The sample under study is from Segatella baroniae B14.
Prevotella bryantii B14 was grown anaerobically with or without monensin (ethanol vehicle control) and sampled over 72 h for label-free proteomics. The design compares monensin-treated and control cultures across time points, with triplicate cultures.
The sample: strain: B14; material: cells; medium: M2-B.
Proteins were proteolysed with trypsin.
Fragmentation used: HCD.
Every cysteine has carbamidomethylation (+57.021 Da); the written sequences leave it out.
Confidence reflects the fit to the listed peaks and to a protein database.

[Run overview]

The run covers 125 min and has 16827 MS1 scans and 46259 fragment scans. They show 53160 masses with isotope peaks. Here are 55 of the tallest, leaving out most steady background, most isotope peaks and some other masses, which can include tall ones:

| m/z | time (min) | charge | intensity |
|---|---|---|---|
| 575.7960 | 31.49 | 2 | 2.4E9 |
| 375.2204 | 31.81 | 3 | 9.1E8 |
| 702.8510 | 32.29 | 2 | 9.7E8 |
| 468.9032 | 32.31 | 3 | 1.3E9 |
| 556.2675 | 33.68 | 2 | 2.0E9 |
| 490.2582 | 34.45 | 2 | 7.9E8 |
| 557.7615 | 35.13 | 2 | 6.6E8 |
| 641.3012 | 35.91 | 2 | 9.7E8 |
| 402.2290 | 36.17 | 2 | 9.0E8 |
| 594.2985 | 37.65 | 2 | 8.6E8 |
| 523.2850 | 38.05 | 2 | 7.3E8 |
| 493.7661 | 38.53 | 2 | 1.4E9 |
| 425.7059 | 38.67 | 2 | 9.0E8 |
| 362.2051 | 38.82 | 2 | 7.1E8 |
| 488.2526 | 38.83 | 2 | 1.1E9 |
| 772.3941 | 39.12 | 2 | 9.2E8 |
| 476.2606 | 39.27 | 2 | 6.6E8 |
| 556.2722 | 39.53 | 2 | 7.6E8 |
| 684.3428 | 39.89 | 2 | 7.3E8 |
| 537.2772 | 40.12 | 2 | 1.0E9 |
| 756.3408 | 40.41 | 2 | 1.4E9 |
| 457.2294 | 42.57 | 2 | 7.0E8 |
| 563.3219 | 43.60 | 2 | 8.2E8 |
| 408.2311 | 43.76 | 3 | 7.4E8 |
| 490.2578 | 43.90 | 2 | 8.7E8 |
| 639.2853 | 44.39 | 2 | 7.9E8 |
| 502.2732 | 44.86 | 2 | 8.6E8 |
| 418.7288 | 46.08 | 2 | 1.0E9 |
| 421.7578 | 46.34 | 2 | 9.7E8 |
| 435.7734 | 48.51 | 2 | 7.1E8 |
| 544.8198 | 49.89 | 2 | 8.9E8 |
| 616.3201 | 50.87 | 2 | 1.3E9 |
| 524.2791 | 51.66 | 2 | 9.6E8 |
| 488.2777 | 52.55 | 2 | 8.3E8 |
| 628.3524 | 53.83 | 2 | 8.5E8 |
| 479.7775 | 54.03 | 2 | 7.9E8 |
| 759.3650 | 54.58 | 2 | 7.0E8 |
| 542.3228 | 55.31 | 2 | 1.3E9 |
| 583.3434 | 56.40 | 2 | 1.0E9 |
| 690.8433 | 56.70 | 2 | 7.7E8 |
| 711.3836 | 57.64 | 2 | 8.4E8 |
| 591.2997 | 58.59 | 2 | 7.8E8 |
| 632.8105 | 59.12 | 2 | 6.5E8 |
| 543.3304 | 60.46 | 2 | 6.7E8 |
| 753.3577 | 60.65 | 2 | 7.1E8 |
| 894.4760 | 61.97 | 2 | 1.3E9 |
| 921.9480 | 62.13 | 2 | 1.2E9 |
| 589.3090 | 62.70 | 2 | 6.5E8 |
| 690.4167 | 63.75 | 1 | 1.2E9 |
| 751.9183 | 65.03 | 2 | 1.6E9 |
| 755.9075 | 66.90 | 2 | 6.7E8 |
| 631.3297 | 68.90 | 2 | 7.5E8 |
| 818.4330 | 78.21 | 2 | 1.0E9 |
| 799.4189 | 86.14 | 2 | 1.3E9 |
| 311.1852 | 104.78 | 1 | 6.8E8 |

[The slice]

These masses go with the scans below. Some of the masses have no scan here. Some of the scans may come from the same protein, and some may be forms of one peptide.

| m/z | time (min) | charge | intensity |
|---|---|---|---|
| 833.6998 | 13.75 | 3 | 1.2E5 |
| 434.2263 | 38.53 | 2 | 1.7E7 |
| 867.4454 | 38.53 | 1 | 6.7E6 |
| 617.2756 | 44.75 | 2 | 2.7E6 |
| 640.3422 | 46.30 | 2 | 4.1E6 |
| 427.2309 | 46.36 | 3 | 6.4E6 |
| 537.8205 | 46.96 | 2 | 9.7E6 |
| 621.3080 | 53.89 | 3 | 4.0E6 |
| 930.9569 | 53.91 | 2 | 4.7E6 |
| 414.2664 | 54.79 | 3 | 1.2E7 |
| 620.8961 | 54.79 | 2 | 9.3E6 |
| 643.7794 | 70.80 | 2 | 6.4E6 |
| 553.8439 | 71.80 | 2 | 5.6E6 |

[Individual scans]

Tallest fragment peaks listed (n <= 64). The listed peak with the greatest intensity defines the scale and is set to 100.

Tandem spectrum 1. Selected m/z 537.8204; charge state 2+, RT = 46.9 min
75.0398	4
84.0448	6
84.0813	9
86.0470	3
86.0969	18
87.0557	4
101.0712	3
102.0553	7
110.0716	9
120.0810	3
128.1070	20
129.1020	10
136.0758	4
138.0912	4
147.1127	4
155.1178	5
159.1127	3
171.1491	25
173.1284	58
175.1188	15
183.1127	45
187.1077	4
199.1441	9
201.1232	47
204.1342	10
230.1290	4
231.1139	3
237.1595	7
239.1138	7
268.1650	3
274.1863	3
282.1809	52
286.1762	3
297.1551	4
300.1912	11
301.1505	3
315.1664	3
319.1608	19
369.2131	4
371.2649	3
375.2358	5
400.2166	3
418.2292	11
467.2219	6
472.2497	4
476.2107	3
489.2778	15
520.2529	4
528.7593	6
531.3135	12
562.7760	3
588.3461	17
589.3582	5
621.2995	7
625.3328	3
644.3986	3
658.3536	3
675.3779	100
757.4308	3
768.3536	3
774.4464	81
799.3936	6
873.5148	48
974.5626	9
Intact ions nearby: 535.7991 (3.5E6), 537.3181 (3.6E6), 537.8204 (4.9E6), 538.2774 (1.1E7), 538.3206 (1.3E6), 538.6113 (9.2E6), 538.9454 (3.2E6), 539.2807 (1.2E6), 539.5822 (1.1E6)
Marked peaks:
y1: 175.1188
y2: 274.1863
y3: 375.2358
y4: 489.2778
y5: 588.3461
y6: 675.3779
y7: 774.4464
y8: 873.5148
y9: 974.5626
b2: 201.1232
b3: 300.1912
y4-NH3: 472.2497
y6-NH3: 658.3536
b2-H2O: 183.1127
b3-H2O: 282.1809
a2: 173.1284
VS-CO internal: 159.1127
VV-CO internal: 171.1491
VS internal: 187.1077
VV internal: 199.1441
VVS-H2O internal: 268.1650
VVS internal: 286.1762
VNT-H2O internal: 297.1551
SVN internal: 301.1505
VNT internal: 315.1664
VSVN internal: 400.2166
N immonium: 87.0557
First choice: VTVVSVNTVR selected as M+1 (high)

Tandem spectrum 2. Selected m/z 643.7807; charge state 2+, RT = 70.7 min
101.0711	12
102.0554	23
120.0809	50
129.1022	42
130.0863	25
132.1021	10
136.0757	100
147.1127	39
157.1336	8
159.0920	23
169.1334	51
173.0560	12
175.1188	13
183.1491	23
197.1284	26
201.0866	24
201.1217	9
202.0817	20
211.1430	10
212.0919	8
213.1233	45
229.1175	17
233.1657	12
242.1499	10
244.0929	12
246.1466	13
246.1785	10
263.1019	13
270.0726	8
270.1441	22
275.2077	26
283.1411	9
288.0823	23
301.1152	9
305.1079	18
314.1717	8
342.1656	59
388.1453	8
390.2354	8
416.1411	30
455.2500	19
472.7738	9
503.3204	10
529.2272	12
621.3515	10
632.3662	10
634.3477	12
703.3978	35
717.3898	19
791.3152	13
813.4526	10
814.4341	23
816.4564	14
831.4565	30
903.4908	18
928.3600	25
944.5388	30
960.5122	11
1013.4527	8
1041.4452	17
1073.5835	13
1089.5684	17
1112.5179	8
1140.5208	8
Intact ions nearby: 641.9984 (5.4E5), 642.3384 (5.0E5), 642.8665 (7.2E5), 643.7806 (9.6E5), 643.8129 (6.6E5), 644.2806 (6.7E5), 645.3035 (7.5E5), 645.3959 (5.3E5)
Marked peaks:
y1: 132.1021
y2: 246.1466
b2: 173.0560
b3: 288.0823
b4: 416.1411
b5: 529.2272
b7: 791.3152
y2-NH3: 229.1175
b3-H2O: 270.0726
a4: 388.1453
GDQ internal: 301.1152
Q immonium: 101.0711
F immonium: 120.0809
Y immonium: 136.0757
First choice: DGDQIDFYSNI (fairly high)

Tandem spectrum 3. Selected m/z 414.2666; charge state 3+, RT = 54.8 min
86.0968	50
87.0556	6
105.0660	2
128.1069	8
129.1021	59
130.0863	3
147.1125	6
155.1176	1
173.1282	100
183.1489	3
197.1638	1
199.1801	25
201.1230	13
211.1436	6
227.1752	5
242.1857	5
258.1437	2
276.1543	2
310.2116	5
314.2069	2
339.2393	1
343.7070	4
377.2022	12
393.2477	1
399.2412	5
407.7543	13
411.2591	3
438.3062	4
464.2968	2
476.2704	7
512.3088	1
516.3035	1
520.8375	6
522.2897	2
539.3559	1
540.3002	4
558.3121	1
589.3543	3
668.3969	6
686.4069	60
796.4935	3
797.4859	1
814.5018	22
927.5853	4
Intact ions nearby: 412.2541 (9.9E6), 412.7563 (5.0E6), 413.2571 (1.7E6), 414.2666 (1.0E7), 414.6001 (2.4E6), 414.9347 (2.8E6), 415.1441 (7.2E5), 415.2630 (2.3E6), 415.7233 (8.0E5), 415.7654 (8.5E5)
Marked peaks:
y1: 147.1125
y2: 276.1543
y3: 377.2022
y4: 476.2704
y5: 589.3543
y6: 686.4069
y6++: 343.7070
y7: 814.5018
y7++: 407.7543
y8: 927.5853
y8++: 464.2968
y9++: 520.8375
b2: 201.1230
b3: 314.2069
y1-H2O: 129.1021
y1-NH3: 130.0863
y2-H2O: 258.1437
y6-H2O: 668.3969
y7-H2O: 796.4935
y7-NH3++: 399.2412
a2: 173.1282
PL-CO internal: 183.1489
II-CO internal: 199.1801
PL internal: 211.1436
II internal: 227.1752
IK internal: 242.1857
PLV internal: 310.2116
IKP internal: 339.2393
PLVT internal: 411.2591
KPLV internal: 438.3062
PLVTE internal: 540.3002
L/I immonium: 86.0968
First choice: SIIIKPLVTEK (high)

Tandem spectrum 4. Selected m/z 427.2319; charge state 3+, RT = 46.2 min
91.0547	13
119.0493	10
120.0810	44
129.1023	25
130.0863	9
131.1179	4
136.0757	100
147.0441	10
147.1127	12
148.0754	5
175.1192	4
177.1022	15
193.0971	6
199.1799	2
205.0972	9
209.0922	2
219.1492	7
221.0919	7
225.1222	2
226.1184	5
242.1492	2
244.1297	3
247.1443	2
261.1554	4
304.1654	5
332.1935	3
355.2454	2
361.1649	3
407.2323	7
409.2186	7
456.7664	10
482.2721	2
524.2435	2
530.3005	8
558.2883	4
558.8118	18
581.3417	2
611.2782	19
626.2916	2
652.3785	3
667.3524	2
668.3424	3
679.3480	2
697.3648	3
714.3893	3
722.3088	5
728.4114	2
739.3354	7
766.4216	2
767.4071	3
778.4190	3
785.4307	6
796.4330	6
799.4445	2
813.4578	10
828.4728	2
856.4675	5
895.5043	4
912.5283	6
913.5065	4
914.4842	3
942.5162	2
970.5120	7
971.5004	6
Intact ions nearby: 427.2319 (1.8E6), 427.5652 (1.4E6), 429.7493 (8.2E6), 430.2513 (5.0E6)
Marked peaks:
y1: 147.1127
y2: 261.1554
y3: 332.1935
y5: 558.2883
y6: 714.3893
y7: 813.4578
y7++: 407.2323
y8: 912.5283
y8++: 456.7664
y9++: 530.3005
y10++: 558.8118
b2: 221.0919
y1-H2O: 129.1023
y1-NH3: 130.0863
y2-NH3: 244.1297
y6-NH3: 697.3648
y7-NH3: 796.4330
y8-NH3: 895.5043
a2: 193.0971
GF-CO internal: 177.1022
GF internal: 205.0972
FV-CO internal: 219.1492
FV internal: 247.1443
GFV internal: 304.1654
VVR internal: 355.2454
VRPE internal: 482.2721
F immonium: 120.0810
Y immonium: 136.0757
First choice: YGFVVRPEANK (high)

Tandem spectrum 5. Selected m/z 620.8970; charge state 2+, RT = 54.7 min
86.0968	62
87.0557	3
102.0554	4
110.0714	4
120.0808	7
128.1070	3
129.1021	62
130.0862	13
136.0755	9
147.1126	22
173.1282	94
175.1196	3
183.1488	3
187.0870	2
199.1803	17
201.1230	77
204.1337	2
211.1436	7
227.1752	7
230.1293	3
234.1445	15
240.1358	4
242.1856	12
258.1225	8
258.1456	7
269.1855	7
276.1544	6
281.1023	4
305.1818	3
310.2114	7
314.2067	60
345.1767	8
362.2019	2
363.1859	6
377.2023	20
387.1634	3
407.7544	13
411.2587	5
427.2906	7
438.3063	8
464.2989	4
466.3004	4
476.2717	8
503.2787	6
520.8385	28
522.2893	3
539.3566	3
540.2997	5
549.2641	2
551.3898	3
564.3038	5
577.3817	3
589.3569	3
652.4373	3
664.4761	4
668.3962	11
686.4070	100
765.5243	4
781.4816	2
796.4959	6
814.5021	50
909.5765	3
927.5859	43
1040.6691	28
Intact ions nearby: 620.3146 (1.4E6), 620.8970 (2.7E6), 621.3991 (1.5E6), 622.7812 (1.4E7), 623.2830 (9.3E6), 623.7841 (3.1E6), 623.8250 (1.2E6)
Same neutral mass as scan 3, in a different charge state and at about the same time. Shared peaks include scan 3's y4, y5, y6, y7, y7++, y8, y8++ and y9++.
Marked peaks:
y1: 147.1126
y2: 276.1544
y3: 377.2023
y4: 476.2717
y5: 589.3569
y6: 686.4070
y7: 814.5021
y7++: 407.7544
y8: 927.5859
y8++: 464.2989
y9: 1040.6691
y9++: 520.8385
y10++: 577.3817
b2: 201.1230
b3: 314.2067
b4: 427.2906
b6: 652.4373
b7: 765.5243
y1-H2O: 129.1021
y1-NH3: 130.0862
y2-H2O: 258.1456
y6-H2O: 668.3962
y7-H2O: 796.4959
y8-H2O: 909.5765
a2: 173.1282
PL-CO internal: 183.1488
II-CO internal: 199.1803
PL internal: 211.1436
II internal: 227.1752
IK internal: 242.1856
PLV internal: 310.2114
PLVT internal: 411.2587
KPLV internal: 438.3063
PLVTE internal: 540.2997
L/I immonium: 86.0968
E immonium: 102.0554
First choice: SIIIKPLVTEK (high)

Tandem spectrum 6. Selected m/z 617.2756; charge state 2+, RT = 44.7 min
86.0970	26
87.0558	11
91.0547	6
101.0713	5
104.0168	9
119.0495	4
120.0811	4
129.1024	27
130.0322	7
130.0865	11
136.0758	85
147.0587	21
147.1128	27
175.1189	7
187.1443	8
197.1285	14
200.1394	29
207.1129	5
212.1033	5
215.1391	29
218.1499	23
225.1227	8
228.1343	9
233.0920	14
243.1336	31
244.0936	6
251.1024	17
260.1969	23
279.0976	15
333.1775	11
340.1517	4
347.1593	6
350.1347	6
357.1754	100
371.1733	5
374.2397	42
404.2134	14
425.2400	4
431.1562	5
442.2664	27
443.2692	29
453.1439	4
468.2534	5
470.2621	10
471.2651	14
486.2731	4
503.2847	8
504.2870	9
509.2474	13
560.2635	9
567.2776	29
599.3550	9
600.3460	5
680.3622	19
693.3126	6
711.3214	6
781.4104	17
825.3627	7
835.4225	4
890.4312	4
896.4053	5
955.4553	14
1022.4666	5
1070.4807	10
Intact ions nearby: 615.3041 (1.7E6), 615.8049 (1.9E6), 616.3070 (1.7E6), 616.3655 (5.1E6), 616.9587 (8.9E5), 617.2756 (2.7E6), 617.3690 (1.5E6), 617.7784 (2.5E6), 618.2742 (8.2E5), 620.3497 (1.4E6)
Marked peaks: none made
First choice: unknown

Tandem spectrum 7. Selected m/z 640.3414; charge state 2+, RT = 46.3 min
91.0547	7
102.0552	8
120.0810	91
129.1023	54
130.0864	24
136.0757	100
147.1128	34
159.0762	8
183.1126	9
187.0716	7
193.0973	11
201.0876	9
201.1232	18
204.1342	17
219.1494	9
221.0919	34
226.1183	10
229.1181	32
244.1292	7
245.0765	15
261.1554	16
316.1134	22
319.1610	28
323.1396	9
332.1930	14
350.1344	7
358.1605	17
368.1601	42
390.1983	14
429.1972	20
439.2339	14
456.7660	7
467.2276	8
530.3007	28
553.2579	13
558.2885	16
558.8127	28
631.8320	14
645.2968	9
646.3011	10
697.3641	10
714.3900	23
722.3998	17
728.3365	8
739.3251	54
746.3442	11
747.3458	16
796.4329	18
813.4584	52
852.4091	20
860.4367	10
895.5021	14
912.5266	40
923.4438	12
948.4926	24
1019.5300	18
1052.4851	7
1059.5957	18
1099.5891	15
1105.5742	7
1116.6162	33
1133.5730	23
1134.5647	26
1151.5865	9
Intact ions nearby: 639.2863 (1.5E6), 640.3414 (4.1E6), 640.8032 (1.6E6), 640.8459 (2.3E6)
Same neutral mass as scan 4, in a different charge state and at about the same time. Recurring here: scan 4's y3, y5, y6, y7, y8, y8++, y9++ and y10++.
Marked peaks:
y1: 147.1128
y2: 261.1554
y3: 332.1930
y5: 558.2885
y6: 714.3900
y7: 813.4584
y8: 912.5266
y8++: 456.7660
y9: 1059.5957
y9++: 530.3007
y10: 1116.6162
y10++: 558.8127
b2: 221.0919
b3: 368.1601
b4: 467.2276
b6: 722.3998
b8: 948.4926
b9: 1019.5300
b10: 1133.5730
y1-H2O: 129.1023
y1-NH3: 130.0864
y2-NH3: 244.1292
y6-NH3: 697.3641
y7-NH3: 796.4329
y8-NH3: 895.5021
y10-NH3: 1099.5891
a2: 193.0973
a4: 439.2339
a10: 1105.5742
prec-NH3++: 631.8320
EA internal: 201.0876
E immonium: 102.0552
F immonium: 120.0810
Y immonium: 136.0757
First choice: YGFVVRPEANK (high)

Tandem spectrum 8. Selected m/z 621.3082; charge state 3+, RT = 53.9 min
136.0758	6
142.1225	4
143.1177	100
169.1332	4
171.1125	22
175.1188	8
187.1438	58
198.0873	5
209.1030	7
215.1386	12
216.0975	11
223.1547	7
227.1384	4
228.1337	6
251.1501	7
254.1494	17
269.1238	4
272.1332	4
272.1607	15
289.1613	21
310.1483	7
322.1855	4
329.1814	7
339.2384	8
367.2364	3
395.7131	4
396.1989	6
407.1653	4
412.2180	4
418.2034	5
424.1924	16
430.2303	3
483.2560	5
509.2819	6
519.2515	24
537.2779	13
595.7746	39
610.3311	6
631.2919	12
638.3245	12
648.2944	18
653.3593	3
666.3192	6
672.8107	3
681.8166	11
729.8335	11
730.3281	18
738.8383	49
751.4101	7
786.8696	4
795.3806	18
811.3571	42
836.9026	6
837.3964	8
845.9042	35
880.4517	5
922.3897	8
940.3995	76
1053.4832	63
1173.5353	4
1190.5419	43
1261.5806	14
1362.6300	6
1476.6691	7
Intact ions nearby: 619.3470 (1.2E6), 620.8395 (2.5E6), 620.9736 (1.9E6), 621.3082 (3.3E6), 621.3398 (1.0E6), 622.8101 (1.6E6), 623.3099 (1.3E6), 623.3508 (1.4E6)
Marked peaks:
y1: 175.1188
y2: 289.1613
y3: 418.2034
y4: 519.2515
y5: 648.2944
y6: 811.3571
y7: 940.3995
y8: 1053.4832
y9: 1190.5419
y9++: 595.7746
y10: 1261.5806
y10++: 631.2919
y11: 1362.6300
y11++: 681.8166
y12: 1476.6691
y12++: 738.8383
y13++: 795.3806
y14++: 845.9042
b2: 171.1125
b3: 272.1607
y2-NH3: 272.1332
y7-H2O: 922.3897
y11-H2O++: 672.8107
y12-H2O++: 729.8335
y12-NH3++: 730.3281
y14-H2O++: 836.9026
y14-NH3++: 837.3964
b3-H2O: 254.1494
b4-H2O: 367.2364
b7-H2O: 653.3593
b8-H2O++: 395.7131
a2: 143.1177
IT-CO internal: 187.1438
NT-H2O internal: 198.0873
AH internal: 209.1030
IT internal: 215.1386
NT internal: 216.0975
HI-CO internal: 223.1547
IN internal: 228.1337
HI internal: 251.1501
TAH internal: 310.1483
AHI internal: 322.1855
TIN internal: 329.1814
NTAH internal: 424.1924
TINT internal: 430.2303
Y immonium: 136.0758
First choice: GITINTAHIEYETENR selected as M+1 (high)

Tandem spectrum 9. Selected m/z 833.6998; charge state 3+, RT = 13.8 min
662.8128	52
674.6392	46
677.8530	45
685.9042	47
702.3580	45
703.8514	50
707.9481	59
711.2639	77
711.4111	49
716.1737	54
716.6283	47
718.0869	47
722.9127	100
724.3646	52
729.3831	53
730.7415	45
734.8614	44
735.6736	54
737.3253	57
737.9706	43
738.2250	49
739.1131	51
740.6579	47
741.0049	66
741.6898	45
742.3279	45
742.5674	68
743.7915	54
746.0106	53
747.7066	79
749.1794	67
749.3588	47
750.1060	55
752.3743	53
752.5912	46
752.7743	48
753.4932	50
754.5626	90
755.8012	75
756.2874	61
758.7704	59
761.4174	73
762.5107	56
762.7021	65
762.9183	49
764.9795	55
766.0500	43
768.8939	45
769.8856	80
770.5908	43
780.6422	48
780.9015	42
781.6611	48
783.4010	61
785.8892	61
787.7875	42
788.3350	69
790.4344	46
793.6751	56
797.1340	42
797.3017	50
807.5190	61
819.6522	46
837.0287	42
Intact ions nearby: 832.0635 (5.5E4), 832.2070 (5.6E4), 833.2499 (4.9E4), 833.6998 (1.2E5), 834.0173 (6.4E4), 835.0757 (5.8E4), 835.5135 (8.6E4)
Marked peaks: none made
First choice: unidentified

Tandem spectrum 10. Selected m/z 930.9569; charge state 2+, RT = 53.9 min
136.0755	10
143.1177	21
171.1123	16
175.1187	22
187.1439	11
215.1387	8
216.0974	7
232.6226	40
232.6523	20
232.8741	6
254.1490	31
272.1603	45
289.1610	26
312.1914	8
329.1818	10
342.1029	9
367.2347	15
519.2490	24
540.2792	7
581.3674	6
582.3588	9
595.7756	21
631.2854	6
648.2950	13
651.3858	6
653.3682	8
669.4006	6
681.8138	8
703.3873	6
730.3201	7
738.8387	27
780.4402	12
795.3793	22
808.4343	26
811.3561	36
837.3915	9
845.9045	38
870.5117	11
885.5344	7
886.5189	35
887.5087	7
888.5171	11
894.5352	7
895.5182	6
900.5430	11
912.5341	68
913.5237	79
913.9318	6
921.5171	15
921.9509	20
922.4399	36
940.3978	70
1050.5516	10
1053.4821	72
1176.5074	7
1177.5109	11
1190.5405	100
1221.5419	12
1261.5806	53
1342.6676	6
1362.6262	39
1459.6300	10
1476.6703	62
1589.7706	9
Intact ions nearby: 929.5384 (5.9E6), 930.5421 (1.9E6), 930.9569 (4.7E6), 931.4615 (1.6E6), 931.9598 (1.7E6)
Marked peaks:
y1: 175.1187
y2: 289.1610
y4: 519.2490
y5: 648.2950
y6: 811.3561
y7: 940.3978
y8: 1053.4821
y9: 1190.5405
y9++: 595.7756
y10: 1261.5806
y11: 1362.6262
y11++: 681.8138
y12: 1476.6703
y12++: 738.8387
y13++: 795.3793
y14++: 845.9045
b2: 171.1123
b3: 272.1603
b8: 808.4343
b9: 921.5171
b10: 1050.5516
b12: 1342.6676
y12-NH3: 1459.6300
y12-NH3++: 730.3201
y14-NH3++: 837.3915
b3-H2O: 254.1490
b4-H2O: 367.2347
a2: 143.1177
a8: 780.4402
prec-H2O++: 921.9509
prec-NH3++: 922.4399
IT-CO internal: 187.1439
IT internal: 215.1387
NT internal: 216.0974
TIN internal: 329.1818
Y immonium: 136.0755
First choice: GITINTAHIEYETENR (high)

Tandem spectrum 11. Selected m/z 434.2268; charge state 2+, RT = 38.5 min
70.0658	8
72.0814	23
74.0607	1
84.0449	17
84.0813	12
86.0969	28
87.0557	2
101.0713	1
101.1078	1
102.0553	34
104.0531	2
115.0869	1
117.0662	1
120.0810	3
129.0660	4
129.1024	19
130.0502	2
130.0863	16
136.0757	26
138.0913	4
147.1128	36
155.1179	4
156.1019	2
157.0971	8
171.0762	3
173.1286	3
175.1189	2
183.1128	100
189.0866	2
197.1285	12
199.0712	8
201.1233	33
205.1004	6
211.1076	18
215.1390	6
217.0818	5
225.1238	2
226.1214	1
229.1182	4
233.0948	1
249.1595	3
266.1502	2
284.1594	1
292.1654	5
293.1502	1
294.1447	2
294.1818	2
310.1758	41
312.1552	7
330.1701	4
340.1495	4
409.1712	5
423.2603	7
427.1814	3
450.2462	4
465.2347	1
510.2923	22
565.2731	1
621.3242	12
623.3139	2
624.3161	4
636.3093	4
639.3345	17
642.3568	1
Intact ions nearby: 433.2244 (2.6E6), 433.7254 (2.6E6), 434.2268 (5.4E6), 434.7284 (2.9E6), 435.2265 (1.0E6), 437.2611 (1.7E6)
Marked peaks:
y1: 147.1128
y2: 310.1758
y3: 423.2603
y4: 510.2923
y5: 639.3345
b2: 229.1182
y1-H2O: 129.1024
y1-NH3: 130.0863
y2-H2O: 292.1654
y2-NH3: 293.1502
y5-H2O: 621.3242
b2-H2O: 211.1076
b3-H2O: 340.1495
b4-H2O: 427.1814
a1: 102.0553
a2: 201.1233
ES-CO internal: 189.0866
ES-H2O internal: 199.0712
ES internal: 217.0818
V immonium: 72.0814
E-H2O immonium: 84.0449
K-NH3 immonium: 84.0813
L/I immonium: 86.0969
K immonium: 101.1078
Y immonium: 136.0757
First choice: EVESLYK (high)

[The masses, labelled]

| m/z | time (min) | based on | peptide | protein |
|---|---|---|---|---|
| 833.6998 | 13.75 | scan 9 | unknown | - |
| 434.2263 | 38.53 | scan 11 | EVESLYK | rplW |
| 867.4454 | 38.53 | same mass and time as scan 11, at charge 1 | EVESLYK | rplW |
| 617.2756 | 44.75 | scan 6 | unknown | - |
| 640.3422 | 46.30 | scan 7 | YGFVVRPEANK | rplW |
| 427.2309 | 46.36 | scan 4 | YGFVVRPEANK | rplW |
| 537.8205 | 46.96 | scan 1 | VTVVSVNTVR selected as M+1 | rplW |
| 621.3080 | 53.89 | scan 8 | GITINTAHIEYETENR selected as M+1 | tuf |
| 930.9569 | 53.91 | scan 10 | GITINTAHIEYETENR | tuf |
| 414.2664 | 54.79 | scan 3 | SIIIKPLVTEK | rplW |
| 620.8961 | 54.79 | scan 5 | SIIIKPLVTEK | rplW |
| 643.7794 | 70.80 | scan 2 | DGDQIDFYSNI | rplW |
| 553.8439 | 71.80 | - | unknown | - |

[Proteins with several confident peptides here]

- Scans 1, 2, 3, 4, 5, 7 and 11: 5 peptides of Large ribosomal subunit protein uL23 (rplW, D8E059, Segatella baroniae). These scans cover residues 2-12, 24-34, 40-56 and 87-97 of its 97 residues.